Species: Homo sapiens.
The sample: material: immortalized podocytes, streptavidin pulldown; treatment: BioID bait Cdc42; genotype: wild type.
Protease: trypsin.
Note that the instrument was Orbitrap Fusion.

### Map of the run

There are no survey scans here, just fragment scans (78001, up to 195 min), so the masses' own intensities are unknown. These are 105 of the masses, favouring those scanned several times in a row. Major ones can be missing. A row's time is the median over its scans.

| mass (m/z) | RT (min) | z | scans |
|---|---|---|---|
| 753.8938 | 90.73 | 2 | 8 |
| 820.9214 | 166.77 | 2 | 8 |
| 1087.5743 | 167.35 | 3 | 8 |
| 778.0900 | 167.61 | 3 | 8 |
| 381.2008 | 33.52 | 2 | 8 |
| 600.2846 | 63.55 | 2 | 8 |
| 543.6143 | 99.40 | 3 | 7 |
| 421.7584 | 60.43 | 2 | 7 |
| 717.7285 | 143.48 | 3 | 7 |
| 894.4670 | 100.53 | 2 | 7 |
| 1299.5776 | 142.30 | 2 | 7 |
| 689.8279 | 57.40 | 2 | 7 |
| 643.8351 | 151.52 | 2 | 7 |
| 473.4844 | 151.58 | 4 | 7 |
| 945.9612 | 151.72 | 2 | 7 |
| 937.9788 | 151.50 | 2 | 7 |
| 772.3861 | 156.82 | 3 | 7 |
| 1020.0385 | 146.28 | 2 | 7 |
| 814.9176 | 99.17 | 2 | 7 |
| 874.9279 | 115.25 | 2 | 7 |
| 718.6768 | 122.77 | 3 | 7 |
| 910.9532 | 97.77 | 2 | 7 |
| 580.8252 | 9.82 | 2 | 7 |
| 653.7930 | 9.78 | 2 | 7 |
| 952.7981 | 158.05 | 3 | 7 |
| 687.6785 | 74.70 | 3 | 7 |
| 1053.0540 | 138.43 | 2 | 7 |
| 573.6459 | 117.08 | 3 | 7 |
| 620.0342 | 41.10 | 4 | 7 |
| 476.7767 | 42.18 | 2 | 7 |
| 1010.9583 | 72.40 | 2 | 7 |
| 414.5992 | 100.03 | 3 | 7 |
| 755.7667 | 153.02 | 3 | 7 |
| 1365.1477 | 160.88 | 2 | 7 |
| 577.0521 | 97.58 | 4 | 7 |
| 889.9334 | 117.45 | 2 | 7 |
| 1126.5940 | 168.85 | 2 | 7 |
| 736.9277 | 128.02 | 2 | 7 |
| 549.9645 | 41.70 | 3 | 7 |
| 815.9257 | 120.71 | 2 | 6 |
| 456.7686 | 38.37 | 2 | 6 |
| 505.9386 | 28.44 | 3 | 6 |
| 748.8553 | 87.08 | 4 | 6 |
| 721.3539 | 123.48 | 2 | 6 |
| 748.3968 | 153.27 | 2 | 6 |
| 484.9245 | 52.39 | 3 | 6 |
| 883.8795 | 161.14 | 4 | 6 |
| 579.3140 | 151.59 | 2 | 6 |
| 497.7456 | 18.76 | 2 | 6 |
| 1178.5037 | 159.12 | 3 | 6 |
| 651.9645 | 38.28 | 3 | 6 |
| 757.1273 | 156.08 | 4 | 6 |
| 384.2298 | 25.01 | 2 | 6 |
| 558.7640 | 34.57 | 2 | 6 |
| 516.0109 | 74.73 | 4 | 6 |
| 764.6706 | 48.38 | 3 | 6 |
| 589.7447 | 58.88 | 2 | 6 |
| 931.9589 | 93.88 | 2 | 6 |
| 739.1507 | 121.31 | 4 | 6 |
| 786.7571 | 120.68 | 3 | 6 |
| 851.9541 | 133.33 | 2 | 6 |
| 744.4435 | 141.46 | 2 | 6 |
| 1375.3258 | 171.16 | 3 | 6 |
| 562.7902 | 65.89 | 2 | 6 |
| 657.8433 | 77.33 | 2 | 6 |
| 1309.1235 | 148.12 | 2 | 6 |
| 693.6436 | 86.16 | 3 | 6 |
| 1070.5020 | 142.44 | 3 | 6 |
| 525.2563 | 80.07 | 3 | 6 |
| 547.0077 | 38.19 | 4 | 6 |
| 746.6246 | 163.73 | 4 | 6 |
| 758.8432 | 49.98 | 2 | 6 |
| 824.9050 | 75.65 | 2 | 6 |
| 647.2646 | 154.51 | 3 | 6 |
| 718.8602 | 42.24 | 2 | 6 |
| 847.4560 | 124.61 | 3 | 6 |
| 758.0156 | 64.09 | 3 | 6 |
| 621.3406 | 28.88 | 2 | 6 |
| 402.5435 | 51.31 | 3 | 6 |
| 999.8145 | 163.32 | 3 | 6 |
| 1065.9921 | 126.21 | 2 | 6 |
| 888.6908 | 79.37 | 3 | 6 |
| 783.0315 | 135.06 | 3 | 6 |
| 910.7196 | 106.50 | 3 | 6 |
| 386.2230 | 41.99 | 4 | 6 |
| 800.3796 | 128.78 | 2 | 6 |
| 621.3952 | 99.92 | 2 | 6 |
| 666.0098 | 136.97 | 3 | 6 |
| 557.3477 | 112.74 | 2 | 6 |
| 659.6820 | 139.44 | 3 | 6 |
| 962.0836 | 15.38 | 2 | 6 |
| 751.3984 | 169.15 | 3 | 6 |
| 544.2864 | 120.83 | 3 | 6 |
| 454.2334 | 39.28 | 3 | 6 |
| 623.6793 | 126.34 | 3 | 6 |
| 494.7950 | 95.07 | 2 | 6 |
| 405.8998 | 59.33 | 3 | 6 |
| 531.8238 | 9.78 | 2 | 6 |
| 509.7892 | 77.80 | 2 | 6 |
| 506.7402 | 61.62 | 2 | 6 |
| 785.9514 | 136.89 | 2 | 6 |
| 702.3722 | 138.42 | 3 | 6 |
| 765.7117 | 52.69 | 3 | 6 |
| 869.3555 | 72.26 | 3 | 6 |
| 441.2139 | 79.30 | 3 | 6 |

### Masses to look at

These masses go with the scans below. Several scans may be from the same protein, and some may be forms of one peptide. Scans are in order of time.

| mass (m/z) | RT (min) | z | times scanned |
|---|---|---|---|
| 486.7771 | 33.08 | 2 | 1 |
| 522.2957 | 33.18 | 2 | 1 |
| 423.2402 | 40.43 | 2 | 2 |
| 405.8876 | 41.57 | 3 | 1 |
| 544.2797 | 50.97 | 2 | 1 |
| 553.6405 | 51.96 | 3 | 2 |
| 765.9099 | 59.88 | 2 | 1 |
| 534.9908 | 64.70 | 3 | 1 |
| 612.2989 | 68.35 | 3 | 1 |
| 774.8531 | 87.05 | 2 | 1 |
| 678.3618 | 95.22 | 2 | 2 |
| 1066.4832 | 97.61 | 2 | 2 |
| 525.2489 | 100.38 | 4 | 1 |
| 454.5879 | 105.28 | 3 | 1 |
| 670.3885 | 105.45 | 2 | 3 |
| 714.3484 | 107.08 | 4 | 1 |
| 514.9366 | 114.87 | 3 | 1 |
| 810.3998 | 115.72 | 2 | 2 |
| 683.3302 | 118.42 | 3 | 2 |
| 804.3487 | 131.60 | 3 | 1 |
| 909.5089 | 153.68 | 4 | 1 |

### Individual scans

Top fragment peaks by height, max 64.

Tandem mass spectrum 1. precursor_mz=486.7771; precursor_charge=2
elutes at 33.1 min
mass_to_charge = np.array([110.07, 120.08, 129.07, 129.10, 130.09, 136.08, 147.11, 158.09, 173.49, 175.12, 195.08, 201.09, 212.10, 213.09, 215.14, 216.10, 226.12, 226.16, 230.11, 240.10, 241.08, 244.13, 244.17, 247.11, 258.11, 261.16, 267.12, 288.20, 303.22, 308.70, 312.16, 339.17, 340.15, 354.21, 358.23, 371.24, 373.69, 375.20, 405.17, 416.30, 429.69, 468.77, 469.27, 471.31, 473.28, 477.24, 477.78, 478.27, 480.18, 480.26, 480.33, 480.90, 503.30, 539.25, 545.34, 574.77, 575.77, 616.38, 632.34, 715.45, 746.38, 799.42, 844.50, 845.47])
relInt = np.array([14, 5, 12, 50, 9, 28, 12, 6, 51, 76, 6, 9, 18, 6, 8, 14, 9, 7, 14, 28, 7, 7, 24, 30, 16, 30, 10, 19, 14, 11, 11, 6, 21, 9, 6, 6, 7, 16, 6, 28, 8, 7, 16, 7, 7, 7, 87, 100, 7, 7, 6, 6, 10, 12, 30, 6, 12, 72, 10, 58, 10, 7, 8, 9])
Annotation:
- y1-NH3, 158.09
- y1, 175.12
- internal AE, 201.09
- a2, 230.11
- b2-H2O, 240.10
- b2-NH3, 241.08
- b2, 258.11
- y2, 303.22
- y5++, 308.70
- b3-H2O, 339.17
- b3-NH3, 340.15
- y6++, 358.23
- y3, 416.30
- parent-H2O++, 477.78
- parent-H2O++ isotope, 478.27
- b5-H2O, 539.25
- y4, 545.34
- y5, 616.38
- y6, 715.45
First choice: QEVAELKR [secure, 99%]

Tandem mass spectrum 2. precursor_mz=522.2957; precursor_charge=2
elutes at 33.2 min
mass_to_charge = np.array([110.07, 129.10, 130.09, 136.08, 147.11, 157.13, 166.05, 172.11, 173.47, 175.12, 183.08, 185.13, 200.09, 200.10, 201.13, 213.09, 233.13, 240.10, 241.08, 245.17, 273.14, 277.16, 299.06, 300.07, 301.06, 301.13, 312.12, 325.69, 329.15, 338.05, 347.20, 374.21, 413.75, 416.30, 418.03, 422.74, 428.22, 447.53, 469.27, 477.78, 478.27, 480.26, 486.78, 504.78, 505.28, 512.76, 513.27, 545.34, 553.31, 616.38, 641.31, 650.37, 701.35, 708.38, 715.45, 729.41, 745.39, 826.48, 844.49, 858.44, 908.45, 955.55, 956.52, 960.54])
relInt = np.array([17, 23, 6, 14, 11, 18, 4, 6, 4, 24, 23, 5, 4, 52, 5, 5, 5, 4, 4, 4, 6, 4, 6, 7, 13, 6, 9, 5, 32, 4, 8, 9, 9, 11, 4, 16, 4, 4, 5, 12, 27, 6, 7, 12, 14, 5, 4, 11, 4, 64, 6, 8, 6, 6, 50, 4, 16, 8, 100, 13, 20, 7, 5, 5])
Relative to scan 1, this peptide measures about 71.04 Da heavier. Shared peaks include that scan's y1, y3, y4, y5 and y6. Moved by the same mass: scan 1's b2 to 329.15 (b3 here).
Annotation:
- a2, 172.11
- y1, 175.12
- b2-NH3, 183.08
- b2, 200.10
- b3-NH3, 312.12
- b3, 329.15
- y7-H2O++, 413.75
- y3, 416.30
- b4, 428.22
- y8-H2O++, 477.78
- y8-NH3++, 478.27
- y8++, 486.78
- y4, 545.34
- y5, 616.38
- y6, 715.45
- y7-H2O, 826.48
- y7, 844.49
First choice: AQEVAELKR [secure, 99%]

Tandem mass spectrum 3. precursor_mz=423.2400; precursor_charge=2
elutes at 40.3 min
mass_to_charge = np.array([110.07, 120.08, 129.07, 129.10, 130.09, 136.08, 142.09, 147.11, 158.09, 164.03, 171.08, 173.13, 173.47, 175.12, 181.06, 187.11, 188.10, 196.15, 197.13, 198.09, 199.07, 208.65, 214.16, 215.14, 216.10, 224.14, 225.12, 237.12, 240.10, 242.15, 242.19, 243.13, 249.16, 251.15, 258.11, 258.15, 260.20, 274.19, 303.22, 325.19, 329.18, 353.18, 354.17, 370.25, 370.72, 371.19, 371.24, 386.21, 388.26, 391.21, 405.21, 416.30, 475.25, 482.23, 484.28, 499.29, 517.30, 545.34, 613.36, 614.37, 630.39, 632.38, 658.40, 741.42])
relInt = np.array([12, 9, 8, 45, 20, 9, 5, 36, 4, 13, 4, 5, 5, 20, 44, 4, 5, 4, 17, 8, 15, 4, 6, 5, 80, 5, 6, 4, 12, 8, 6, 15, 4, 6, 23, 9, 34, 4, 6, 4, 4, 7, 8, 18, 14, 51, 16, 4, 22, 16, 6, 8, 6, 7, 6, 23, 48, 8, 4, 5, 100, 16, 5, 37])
Annotation:
- y1-H2O, 129.10
- y1-NH3, 130.09
- y1, 147.11
- a2, 188.10
- b2-H2O, 198.09
- b2-NH3, 199.07
- internal QI-CO, 214.16
- internal IE-CO, 215.14
- b2, 216.10
- internal IE-H2O, 225.12
- internal EQ-H2O, 240.10
- internal QI, 242.15
- y2-H2O, 242.19
- internal IE, 243.13
- internal EQ, 258.11
- y2, 260.20
- b3, 329.18
- internal QIE-H2O, 353.18
- y3-H2O, 370.25
- y6-H2O++, 370.72
- internal QIE, 371.19
- y3-NH3, 371.24
- y3, 388.26
- internal IEQL, 484.28
- y4-H2O, 499.29
- y4, 517.30
- y5-NH3, 613.36
- y5, 630.39
- y6-NH3, 741.42
First choice: SQIEQLK [favoured, 80%]

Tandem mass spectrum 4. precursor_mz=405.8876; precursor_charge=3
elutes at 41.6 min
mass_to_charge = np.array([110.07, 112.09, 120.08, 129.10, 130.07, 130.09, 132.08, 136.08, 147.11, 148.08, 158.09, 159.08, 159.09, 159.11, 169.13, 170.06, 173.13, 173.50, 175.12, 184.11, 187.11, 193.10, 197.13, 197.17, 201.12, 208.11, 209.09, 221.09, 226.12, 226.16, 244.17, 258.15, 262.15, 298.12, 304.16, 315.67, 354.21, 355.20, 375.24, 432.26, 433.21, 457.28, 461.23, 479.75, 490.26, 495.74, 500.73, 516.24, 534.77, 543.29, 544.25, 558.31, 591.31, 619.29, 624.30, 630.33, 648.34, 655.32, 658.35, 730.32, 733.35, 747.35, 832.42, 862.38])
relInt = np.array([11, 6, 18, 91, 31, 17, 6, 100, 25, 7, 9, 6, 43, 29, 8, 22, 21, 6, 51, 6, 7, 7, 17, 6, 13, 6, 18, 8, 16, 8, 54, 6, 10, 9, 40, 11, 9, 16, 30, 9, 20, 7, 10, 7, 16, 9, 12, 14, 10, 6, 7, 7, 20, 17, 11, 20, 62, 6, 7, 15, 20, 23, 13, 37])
Annotation:
- y1-H2O, 129.10
- y1-NH3, 130.09
- y1, 147.11
- Imm-W, 159.09
- y2-H2O, 226.16
- y2, 244.17
- y3-H2O, 354.21
- y3-NH3, 355.20
- b5, 457.28
- y4, 558.31
- y5-NH3, 655.32
- b7, 658.35
First choice: KLTGGSNWQPK [probable, 90%]

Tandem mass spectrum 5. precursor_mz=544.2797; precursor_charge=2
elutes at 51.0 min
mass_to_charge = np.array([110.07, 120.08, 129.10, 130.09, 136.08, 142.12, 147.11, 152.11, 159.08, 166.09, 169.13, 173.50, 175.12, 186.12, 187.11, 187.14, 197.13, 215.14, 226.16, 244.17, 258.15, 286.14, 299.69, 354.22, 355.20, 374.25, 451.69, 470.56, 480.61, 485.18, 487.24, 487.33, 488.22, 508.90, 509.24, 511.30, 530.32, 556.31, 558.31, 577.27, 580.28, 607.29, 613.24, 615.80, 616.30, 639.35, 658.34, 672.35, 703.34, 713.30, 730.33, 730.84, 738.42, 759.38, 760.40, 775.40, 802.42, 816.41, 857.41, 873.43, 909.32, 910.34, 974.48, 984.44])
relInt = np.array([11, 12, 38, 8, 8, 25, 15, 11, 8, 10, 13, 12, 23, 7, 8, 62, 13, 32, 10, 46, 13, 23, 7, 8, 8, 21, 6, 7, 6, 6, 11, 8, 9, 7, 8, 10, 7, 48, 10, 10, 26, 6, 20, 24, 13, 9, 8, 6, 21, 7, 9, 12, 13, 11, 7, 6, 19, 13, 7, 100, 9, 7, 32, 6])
Compared with scan 4, the neutral mass is about 128.10 Da lighter. The peaks in common include that scan's y1, y2 and y4.
Annotation:
- y1-H2O, 129.10
- y1-NH3, 130.09
- y1, 147.11
- a2, 187.14
- b2-H2O, 197.13
- b2, 215.14
- y2-H2O, 226.16
- y2, 244.17
- y3-H2O, 354.22
- y3-NH3, 355.20
- y4, 558.31
- y5, 672.35
- y6, 759.38
- y7, 816.41
- y8, 873.43
- y9, 974.48
First choice: LTGGSNWQPK [secure, 99%]

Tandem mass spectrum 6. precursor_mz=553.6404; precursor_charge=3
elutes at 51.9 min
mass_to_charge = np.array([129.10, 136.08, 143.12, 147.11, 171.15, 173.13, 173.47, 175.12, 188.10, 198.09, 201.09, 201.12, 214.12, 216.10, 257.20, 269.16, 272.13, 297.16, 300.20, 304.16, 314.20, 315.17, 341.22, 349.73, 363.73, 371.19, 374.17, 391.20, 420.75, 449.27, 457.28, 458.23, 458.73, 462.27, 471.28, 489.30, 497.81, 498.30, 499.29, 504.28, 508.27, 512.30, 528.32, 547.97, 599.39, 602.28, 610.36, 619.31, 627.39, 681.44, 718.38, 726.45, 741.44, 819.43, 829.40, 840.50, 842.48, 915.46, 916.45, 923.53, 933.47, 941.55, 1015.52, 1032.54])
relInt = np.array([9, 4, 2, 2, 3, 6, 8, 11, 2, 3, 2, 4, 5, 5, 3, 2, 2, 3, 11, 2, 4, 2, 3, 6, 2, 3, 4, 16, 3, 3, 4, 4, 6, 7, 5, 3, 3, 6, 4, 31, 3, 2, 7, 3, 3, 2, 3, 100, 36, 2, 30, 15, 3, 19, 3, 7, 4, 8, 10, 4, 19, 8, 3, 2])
Annotation:
- b2++, 129.10
- internal TV-CO, 173.13
- y1, 175.12
- internal NT-CO, 188.10
- internal NT-H2O, 198.09
- internal AE, 201.09
- internal TV, 201.12
- internal VN, 214.12
- internal NT, 216.10
- b2, 257.20
- internal AEA, 272.13
- internal VNT-H2O, 297.16
- y2, 304.16
- b6++, 314.20
- internal VNT, 315.17
- b7++, 363.73
- internal AEAV, 371.19
- y3-NH3, 374.17
- y3, 391.20
- b8++, 420.75
- b4, 457.28
- y8-H2O++, 458.23
- b9-H2O++, 462.27
- b9++, 471.28
- y4, 504.28
- b10-NH3++, 512.30
- b5, 528.32
- parent-NH3+++, 547.97
- a6, 599.39
- y5-NH3, 602.28
- b6-NH3, 610.36
- y5, 619.31
- b6, 627.39
- y6, 718.38
- b7, 726.45
- y7, 819.43
- b8, 840.50
- y8-H2O, 915.46
- y8-NH3, 916.45
- b9-H2O, 923.53
- y8, 933.47
- b9, 941.55
- y9, 1032.54
First choice: KKAEAVVNTVDISER [secure, 99%]

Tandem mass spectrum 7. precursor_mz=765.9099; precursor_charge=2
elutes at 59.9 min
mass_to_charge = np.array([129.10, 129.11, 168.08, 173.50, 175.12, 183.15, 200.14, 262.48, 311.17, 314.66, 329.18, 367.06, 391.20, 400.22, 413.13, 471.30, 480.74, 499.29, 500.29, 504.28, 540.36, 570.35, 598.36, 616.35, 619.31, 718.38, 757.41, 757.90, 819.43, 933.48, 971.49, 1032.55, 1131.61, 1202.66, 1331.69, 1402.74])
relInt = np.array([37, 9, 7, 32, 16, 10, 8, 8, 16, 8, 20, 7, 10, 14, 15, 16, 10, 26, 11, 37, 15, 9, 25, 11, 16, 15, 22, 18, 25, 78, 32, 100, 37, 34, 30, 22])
Against scan 6, the neutral mass is about 128.09 Da lighter. Shared peaks include scan 6's y1, y3, y4, y5, y6, y7, y8 and y9. Shifted by that mass: that scan's b4 to 329.18 (b3 here), b5 to 400.22 (b4 here), b6 to 499.29 (b5 here), b7 to 598.36 (b6 here).
Annotation:
- y1, 175.12
- b2, 200.14
- b3-H2O, 311.17
- b3, 329.18
- y3, 391.20
- b4, 400.22
- a5, 471.30
- b5, 499.29
- y4, 504.28
- b6, 598.36
- y5, 619.31
- y6, 718.38
- parent-NH3++, 757.41
- y7, 819.43
- y8, 933.48
- y9, 1032.55
- y10, 1131.61
- y11, 1202.66
- y12, 1331.69
- y13, 1402.74
First choice: KAEAVVNTVDISER [secure, 99%]

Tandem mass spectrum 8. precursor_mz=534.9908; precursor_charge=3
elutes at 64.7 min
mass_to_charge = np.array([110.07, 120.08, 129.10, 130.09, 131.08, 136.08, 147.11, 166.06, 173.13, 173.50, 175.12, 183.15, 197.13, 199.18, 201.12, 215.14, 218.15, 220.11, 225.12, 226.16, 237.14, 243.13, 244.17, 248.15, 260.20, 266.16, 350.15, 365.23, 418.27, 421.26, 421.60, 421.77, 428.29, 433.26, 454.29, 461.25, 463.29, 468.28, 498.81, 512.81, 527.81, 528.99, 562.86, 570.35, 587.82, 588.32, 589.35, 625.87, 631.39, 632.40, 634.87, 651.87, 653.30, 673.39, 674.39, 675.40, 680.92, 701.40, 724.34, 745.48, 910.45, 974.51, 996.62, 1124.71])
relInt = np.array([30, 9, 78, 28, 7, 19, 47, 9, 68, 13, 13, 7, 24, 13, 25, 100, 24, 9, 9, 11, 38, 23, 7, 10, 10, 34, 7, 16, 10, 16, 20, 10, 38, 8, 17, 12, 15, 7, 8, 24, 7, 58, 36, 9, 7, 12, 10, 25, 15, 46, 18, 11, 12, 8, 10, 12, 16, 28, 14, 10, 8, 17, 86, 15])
Annotation:
- Imm-H, 110.07
- y1-H2O, 129.10
- y1-NH3, 130.09
- y1, 147.11
- y2-NH3, 201.12
- a2, 215.14
- y2, 218.15
- b2-H2O, 225.12
- internal KP, 226.16
- internal VH, 237.14
- b2, 243.13
- internal HK, 266.16
- y4, 418.27
- y12+++, 421.26
- y12+++ isotope, 421.60
- y8++, 421.77
- y13+++, 454.29
- b4-H2O, 461.25
- y10++, 498.81
- b10-H2O++, 527.81
- parent-H2O+++, 528.99
- y11++, 562.86
- b5-H2O, 589.35
- y12++, 631.39
- y6, 632.40
- b12-H2O++, 634.87
- y13++, 680.92
- y7, 745.48
- y10, 996.62
- y11, 1124.71
First choice: EIVHKPGPITLTVAK [secure, 99%]

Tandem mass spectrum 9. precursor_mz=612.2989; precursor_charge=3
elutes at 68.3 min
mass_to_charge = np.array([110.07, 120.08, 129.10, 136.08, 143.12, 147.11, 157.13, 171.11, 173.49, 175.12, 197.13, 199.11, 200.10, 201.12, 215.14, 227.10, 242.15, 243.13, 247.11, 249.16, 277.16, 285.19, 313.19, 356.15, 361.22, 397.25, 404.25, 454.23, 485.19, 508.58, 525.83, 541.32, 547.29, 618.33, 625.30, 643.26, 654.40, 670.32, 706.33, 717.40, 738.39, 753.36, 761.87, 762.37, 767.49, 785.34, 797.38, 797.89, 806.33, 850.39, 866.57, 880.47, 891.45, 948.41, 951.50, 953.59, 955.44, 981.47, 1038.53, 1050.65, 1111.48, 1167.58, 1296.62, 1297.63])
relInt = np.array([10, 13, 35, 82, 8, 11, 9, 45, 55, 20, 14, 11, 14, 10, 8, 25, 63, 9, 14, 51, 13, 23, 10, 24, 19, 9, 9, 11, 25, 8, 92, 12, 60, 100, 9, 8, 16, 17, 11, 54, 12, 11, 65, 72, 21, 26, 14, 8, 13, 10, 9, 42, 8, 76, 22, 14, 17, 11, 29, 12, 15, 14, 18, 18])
Annotation:
- Imm-Y, 136.08
- a2, 143.12
- b2, 171.11
- y1, 175.12
- internal PE-CO, 199.11
- internal GAA, 200.10
- internal PE, 227.10
- b3, 242.15
- a4, 285.19
- b4, 313.19
- internal PEE, 356.15
- y2, 361.22
- internal PEEE, 485.19
- y4, 547.29
- y5, 618.33
- internal PEEESA, 643.26
- y6, 717.40
- y13-NH3++, 753.36
- y13++, 761.87
- y13++ isotope, 762.37
- b8, 797.38
- y7, 880.47
- y8, 951.50
- b10, 955.44
- y9, 1038.53
- y10, 1167.58
- y11, 1296.62
- y11 isotope, 1297.63
First choice: LGAAPEEESAYVAGEK[Carboxymethyl]R [favoured, 75%]

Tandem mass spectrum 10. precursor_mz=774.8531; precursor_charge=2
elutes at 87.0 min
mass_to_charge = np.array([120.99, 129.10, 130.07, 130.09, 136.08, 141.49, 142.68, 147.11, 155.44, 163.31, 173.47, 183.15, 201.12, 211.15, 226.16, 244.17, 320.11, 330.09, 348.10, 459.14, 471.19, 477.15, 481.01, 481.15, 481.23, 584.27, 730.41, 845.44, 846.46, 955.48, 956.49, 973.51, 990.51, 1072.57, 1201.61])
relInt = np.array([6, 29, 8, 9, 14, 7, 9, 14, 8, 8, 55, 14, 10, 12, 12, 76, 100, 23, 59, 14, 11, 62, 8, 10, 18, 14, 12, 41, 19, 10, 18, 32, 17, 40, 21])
Annotation:
- y1-H2O, 129.10
- y1-NH3, 130.09
- y1, 147.11
- internal IP-CO, 183.15
- internal IP, 211.15
- y2-H2O, 226.16
- y2, 244.17
- a2, 320.11
- b2-H2O, 330.09
- b2, 348.10
- b3-H2O, 459.14
- b3, 477.15
- y7, 730.41
- y8, 845.44
- y9-H2O, 955.48
- y9-NH3, 956.49
- y9, 973.51
- y10, 1072.57
- y11, 1201.61
First choice: C[Carboxymethyl]WEVQDSGQTIPK [secure, 99%]

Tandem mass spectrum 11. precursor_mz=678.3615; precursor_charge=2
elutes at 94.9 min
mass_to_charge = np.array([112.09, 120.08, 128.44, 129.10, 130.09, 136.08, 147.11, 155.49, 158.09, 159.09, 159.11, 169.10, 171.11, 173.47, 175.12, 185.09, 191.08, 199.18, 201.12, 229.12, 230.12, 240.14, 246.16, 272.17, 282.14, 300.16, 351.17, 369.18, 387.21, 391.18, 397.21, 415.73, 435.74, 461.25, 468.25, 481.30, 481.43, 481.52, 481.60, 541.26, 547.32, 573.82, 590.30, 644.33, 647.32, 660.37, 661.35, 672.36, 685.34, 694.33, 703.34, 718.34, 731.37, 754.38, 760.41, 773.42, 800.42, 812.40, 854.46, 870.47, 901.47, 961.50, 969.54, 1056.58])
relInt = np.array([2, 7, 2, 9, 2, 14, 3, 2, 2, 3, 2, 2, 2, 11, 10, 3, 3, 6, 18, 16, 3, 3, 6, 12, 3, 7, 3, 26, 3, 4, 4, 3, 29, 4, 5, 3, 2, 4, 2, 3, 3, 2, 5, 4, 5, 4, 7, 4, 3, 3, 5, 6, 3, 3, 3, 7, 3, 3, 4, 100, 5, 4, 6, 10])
Annotation:
- Imm-R-NH3, 112.09
- y1-NH3, 158.09
- y1, 175.12
- a2, 201.12
- b2, 229.12
- b3-H2O, 282.14
- b3, 300.16
- b4-H2O, 369.18
- y7++, 387.21
- y8++, 435.74
- b5-H2O, 468.25
- y5, 547.32
- y7, 773.42
- y8, 870.47
- y9, 969.54
- y10, 1056.58
First choice: DLASVPPELTASR [secure, 99%]

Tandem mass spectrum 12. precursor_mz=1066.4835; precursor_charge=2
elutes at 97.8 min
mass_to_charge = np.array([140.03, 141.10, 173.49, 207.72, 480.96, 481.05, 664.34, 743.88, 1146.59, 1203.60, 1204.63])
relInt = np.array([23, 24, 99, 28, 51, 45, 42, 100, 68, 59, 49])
Annotation:
- y6, 664.34
- y14++, 743.88
- y11, 1146.59
- y12, 1203.60
First choice: EATNDDPWGPSGQLM[Oxidation]GEIAK [uncertain, 60%]

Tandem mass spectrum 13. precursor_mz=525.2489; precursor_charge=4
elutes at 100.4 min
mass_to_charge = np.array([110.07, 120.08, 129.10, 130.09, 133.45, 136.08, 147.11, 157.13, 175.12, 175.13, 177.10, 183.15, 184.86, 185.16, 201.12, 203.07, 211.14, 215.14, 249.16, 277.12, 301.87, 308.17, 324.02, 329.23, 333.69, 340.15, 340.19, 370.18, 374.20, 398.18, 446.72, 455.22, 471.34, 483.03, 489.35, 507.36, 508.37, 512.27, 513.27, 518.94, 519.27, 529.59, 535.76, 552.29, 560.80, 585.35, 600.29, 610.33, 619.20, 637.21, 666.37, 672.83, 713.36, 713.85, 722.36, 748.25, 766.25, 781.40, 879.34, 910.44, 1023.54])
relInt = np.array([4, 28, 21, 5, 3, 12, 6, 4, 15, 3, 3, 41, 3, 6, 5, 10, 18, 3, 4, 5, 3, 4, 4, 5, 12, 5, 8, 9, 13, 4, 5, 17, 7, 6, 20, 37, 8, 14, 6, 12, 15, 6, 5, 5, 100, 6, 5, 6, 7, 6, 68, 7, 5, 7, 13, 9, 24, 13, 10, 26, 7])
Annotation:
- Imm-H, 110.07
- Imm-F, 120.08
- y1, 175.12
- internal PI-CO, 183.15
- b2, 203.07
- internal PI, 211.14
- y5++, 333.69
- internal PIE, 340.19
- y9+++, 374.20
- y7-H2O++, 446.72
- internal PIED, 455.22
- y8++, 512.27
- y4-NH3, 552.29
- y9++, 560.80
- y10++, 610.33
- b6-H2O, 619.20
- b6, 637.21
- y5, 666.37
- b7-H2O, 748.25
- b7, 766.25
- y6, 781.40
- b8, 879.34
- y7, 910.44
- y8, 1023.54
First choice: SDDDGFEIVPIEDPAK[Carboxymethyl]HR [uncertain, 55%]

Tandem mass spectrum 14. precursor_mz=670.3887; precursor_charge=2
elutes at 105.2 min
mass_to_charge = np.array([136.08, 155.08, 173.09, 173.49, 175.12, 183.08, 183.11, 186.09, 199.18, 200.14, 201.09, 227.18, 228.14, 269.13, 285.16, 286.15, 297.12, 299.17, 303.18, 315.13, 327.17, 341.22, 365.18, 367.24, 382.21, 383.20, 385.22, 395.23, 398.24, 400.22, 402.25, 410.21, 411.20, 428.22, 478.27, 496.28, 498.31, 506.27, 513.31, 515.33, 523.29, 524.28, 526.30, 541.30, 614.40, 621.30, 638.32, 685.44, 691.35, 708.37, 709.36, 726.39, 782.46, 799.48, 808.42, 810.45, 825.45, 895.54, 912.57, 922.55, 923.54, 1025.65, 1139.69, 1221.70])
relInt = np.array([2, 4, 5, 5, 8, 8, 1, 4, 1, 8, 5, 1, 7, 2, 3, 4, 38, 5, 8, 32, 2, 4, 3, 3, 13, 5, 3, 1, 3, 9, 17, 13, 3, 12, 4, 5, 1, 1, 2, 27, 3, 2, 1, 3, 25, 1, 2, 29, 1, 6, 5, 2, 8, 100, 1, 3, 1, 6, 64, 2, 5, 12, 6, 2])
Annotation:
- a2, 173.09
- y1, 175.12
- b2-H2O, 183.08
- internal AN, 186.09
- internal LL-CO, 199.18
- internal NL-CO, 200.14
- b2, 201.09
- internal LL, 227.18
- internal NL, 228.14
- internal NAV, 285.16
- y2-NH3, 286.15
- b3-H2O, 297.12
- internal ANL, 299.17
- y2, 303.18
- b3, 315.13
- internal NLL, 341.22
- y3-NH3, 385.22
- internal LNAV, 398.24
- a4, 400.22
- y3, 402.25
- b4-H2O, 410.21
- b4, 428.22
- y4-NH3, 498.31
- a5, 513.31
- y4, 515.33
- b5-H2O, 523.29
- b5, 541.30
- y5, 614.40
- b6-NH3, 638.32
- y6, 685.44
- b7-H2O, 708.37
- b7, 726.39
- y7-NH3, 782.46
- y7, 799.48
- b8-NH3, 808.42
- b8, 825.45
- y8-NH3, 895.54
- y8, 912.57
- y9, 1025.65
- y10, 1139.69
First choice: EANLLNAVIVQR [secure, 99%]

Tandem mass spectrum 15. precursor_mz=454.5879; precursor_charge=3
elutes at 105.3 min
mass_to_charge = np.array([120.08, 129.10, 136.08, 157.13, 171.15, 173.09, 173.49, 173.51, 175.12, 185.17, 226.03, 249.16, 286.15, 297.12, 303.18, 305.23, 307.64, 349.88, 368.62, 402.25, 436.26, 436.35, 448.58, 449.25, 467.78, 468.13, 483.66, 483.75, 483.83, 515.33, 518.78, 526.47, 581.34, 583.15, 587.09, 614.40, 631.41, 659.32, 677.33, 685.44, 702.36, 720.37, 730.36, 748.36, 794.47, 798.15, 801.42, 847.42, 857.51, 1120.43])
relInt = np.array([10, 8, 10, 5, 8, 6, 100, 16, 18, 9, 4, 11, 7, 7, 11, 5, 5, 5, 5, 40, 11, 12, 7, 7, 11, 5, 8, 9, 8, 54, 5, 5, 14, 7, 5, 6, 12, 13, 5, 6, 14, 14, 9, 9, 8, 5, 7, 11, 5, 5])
Annotation: no assignments
First choice: none found

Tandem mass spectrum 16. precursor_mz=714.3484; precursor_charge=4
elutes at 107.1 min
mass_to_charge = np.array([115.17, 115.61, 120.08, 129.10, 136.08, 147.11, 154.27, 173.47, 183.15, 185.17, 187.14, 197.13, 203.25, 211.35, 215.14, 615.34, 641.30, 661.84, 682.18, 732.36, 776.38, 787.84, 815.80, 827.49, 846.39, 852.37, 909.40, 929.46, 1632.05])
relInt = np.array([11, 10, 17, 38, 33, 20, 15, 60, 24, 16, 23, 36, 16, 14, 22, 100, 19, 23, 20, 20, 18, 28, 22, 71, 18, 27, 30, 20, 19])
Annotation:
- y1-H2O, 129.10
- y1, 147.11
- a2, 187.14
- b2-H2O, 197.13
- b2, 215.14
- y5, 615.34
- b13++, 787.84
- y7, 827.49
- b14++, 852.37
- b15++, 909.40
- b8, 929.46
First choice: LTEVQDDKEEEEEENPLLVPLEEK [probable, 90%]

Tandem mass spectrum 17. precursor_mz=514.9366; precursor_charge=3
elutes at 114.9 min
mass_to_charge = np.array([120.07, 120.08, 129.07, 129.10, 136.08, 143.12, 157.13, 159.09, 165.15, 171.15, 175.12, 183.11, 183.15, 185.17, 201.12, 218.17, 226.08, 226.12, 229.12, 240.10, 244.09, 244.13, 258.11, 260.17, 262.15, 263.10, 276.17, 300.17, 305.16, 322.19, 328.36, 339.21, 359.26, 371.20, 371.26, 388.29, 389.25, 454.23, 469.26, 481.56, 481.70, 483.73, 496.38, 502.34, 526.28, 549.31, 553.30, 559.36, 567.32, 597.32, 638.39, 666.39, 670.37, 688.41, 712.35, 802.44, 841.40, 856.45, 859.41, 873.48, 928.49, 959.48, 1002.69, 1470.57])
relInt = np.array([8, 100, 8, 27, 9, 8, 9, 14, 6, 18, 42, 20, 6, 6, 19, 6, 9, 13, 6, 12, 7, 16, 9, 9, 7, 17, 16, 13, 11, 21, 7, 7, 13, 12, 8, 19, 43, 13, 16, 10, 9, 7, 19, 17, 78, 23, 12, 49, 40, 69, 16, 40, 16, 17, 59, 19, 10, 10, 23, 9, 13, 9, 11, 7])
Annotation:
- Imm-F, 120.08
- internal AG, 129.07
- y1, 175.12
- a2, 201.12
- b2, 229.12
- internal DAG, 244.09
- internal DK, 244.13
- internal FD, 263.10
- y2-NH3, 305.16
- y2, 322.19
- b4-H2O, 454.23
- y3, 469.26
- y4, 526.28
- b5-H2O, 567.32
- y5, 597.32
- b6-H2O, 666.39
- y6, 712.35
- y7-H2O, 841.40
- y7, 859.41
- b8-H2O, 928.49
First choice: EVDKIVFDAGFFR [secure, 99%]

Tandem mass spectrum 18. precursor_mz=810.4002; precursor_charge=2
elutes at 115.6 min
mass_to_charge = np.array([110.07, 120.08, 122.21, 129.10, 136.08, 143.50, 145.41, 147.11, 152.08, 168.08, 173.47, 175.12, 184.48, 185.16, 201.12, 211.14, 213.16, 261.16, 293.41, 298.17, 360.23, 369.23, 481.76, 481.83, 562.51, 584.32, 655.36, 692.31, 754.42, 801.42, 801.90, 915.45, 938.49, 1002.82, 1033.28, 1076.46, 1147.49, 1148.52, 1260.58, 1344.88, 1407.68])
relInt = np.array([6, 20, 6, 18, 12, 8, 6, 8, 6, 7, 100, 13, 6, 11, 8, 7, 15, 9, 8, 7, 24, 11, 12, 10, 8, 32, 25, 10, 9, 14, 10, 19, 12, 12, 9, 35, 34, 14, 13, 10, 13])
Annotation:
- Imm-F, 120.08
- y1, 175.12
- a2, 185.16
- b2, 213.16
- internal FL, 261.16
- b3, 360.23
- y5, 584.32
- y6, 655.36
- y7, 754.42
- parent-NH3++, 801.90
- y8, 915.45
- y9, 1076.46
- y10, 1147.49
- y11, 1260.58
First choice: LVFLAC[Carboxymethyl]C[Carboxymethyl]VAPTNPR [secure, 99%]

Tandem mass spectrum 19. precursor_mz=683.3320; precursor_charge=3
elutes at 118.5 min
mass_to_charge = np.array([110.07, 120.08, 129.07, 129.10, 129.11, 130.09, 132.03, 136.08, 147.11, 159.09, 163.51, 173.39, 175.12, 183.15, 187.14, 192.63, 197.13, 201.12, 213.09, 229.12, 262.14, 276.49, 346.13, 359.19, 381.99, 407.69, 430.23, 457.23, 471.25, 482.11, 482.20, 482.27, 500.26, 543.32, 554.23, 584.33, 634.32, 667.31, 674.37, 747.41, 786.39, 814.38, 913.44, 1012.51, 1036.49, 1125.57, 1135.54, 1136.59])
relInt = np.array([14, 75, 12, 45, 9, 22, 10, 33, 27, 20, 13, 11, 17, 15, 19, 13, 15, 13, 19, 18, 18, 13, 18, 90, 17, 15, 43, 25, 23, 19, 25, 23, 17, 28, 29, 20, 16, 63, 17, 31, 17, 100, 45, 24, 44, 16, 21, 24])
Annotation:
- Imm-H, 110.07
- Imm-F, 120.08
- y1-H2O, 129.10
- y1-NH3, 130.09
- y1, 147.11
- internal PD, 213.09
- y2, 262.14
- y3, 359.19
- b7++, 407.69
- y4, 430.23
- b8++, 457.23
- y5, 543.32
- b5, 554.23
- b6, 667.31
- y7, 747.41
- a7, 786.39
- b7, 814.38
- b8, 913.44
- b9, 1012.51
- y9, 1036.49
- y10, 1135.54
First choice: HESAEIFVVC[Carboxymethyl]QGFLAPDK [secure, 99%]

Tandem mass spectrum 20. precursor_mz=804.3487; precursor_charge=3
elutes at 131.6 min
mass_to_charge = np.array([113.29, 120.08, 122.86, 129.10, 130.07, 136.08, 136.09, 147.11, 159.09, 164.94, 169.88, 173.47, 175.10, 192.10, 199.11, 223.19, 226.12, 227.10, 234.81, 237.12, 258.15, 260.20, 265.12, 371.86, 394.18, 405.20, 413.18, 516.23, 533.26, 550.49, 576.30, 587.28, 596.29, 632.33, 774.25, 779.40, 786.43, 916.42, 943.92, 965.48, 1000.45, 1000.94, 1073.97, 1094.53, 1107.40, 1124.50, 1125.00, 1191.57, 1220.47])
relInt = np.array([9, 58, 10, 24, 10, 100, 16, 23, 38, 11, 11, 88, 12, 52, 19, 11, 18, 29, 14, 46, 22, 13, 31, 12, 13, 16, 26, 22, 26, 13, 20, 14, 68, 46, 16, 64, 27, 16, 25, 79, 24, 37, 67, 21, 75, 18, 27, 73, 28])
Annotation:
- Imm-F, 120.08
- y1-H2O, 129.10
- y2-NH3++, 130.07
- Imm-Y, 136.08
- y1, 147.11
- Imm-W, 159.09
- internal PE-CO, 199.11
- internal PE, 227.10
- a2, 237.12
- y2-H2O, 258.15
- b2, 265.12
- b3-H2O, 394.18
- y3, 405.20
- internal PEW, 413.18
- y4-NH3, 516.23
- y4, 533.26
- y9-H2O++, 587.28
- y9++, 596.29
- y5, 632.33
- y6, 779.40
- y7, 965.48
- y16++, 1000.45
- y17++, 1073.97
- y8, 1094.53
- b9, 1107.40
- y18++, 1124.50
- y18++ isotope, 1125.00
- y9, 1191.57
- b10, 1220.47
First choice: YTFNEDEGELPEWFVQEEK, carrying a sodium ion in place of a proton (+21.982 Da) at an undetermined site [probable, 90%]

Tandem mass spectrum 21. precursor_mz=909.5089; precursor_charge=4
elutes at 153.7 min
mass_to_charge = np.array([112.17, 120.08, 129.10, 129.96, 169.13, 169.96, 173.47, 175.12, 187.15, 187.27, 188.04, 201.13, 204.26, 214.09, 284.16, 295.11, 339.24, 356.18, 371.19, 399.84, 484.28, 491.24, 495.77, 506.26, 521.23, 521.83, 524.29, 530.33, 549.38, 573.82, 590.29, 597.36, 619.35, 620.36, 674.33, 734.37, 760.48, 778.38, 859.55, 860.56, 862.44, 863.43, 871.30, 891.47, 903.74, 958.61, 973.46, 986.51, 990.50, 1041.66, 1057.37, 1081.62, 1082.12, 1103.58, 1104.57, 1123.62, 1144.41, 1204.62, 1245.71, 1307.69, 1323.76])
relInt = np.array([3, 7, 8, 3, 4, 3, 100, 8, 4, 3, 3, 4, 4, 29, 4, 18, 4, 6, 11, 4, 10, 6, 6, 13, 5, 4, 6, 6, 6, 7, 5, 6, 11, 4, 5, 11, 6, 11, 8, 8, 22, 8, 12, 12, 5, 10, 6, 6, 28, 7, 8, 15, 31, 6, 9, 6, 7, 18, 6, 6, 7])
Annotation:
- Imm-F, 120.08
- y1, 175.12
- internal PVS, 284.16
- b2, 295.11
- internal PIK, 339.24
- internal PVSS, 371.19
- internal PVSSL, 484.28
- b4, 491.24
- y4, 506.26
- internal PIKPL, 549.38
- internal PVSSLI, 597.36
- y5, 619.35
- y6, 734.37
- b7, 778.38
- y7, 862.44
- b8, 891.47
- y8-NH3, 973.46
- y8, 990.50
- y19++, 1081.62
- y19++ isotope, 1082.12
- y9, 1103.58
- y10, 1204.62
First choice: FM[Oxidation]PVSSLIVGVDLVPIKPLPNVVTLQQDITTER [probable, 90%]

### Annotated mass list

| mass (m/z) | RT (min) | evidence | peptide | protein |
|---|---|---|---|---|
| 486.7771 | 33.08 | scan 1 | QEVAELKR | FTSJ3 |
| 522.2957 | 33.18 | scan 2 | AQEVAELKR | FTSJ3 |
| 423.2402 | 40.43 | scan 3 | SQIEQLK (uncertain) | - |
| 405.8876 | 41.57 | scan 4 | KLTGGSNWQPK | PICALM |
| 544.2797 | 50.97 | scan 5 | LTGGSNWQPK | PICALM |
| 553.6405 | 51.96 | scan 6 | KKAEAVVNTVDISER | FTSJ3 |
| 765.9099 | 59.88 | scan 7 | KAEAVVNTVDISER | FTSJ3 |
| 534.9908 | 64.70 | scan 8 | EIVHKPGPITLTVAK | DVL3 |
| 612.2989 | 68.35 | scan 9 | LGAAPEEESAYVAGEK[Carboxymethyl]R (uncertain) | NSFL1C, if the peptide is right |
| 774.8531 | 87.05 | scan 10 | C[Carboxymethyl]WEVQDSGQTIPK | RAE1 |
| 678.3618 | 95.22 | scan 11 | DLASVPPELTASR | DVL3 |
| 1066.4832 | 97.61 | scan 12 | EATNDDPWGPSGQLM[Oxidation]GEIAK (uncertain) | CLINT1, if the peptide is right |
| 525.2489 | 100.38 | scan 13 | SDDDGFEIVPIEDPAK[Carboxymethyl]HR (uncertain) | FTSJ3, if the peptide is right |
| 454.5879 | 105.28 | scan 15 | unknown | - |
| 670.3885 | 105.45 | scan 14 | EANLLNAVIVQR | NSFL1C |
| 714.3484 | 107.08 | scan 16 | LTEVQDDKEEEEEENPLLVPLEEK | FTSJ3 |
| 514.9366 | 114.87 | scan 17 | EVDKIVFDAGFFR | DLGAP5 |
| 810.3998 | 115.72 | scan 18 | LVFLAC[Carboxymethyl]C[Carboxymethyl]VAPTNPR | MCM6 |
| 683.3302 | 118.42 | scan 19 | HESAEIFVVC[Carboxymethyl]QGFLAPDK | FTSJ3 |
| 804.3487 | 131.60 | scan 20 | YTFNEDEGELPEWFVQEEK + a sodium ion in place of a proton (+21.982 Da) (site open) | FTSJ3 |
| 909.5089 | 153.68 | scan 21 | FM[Oxidation]PVSSLIVGVDLVPIKPLPNVVTLQQDITTER | FTSJ3 |

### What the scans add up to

- Scans 1, 2, 6, 7, 16, 19, 20 and 21: 8 peptides of pre-rRNA 2'-O-ribose RNA methyltransferase FTSJ3 (FTSJ3, Q8IY81). These scans cover residues 65-97, 188-205, 377-385, 495-518, 692-710 and 762-776 of its 847 residues. Scan 13 may belong here too.
- Scans 4 and 5: 2 peptides of Phosphatidylinositol-binding clathrin assembly protein (PICALM, Q13492). These scans cover residues 571-581 of its 652 residues.
- Scans 8 and 11: 2 peptides of Segment polarity protein dishevelled homolog DVL-3 (DVL3, Q92997). These scans cover residues 321-335 and 686-698 of its 716 residues.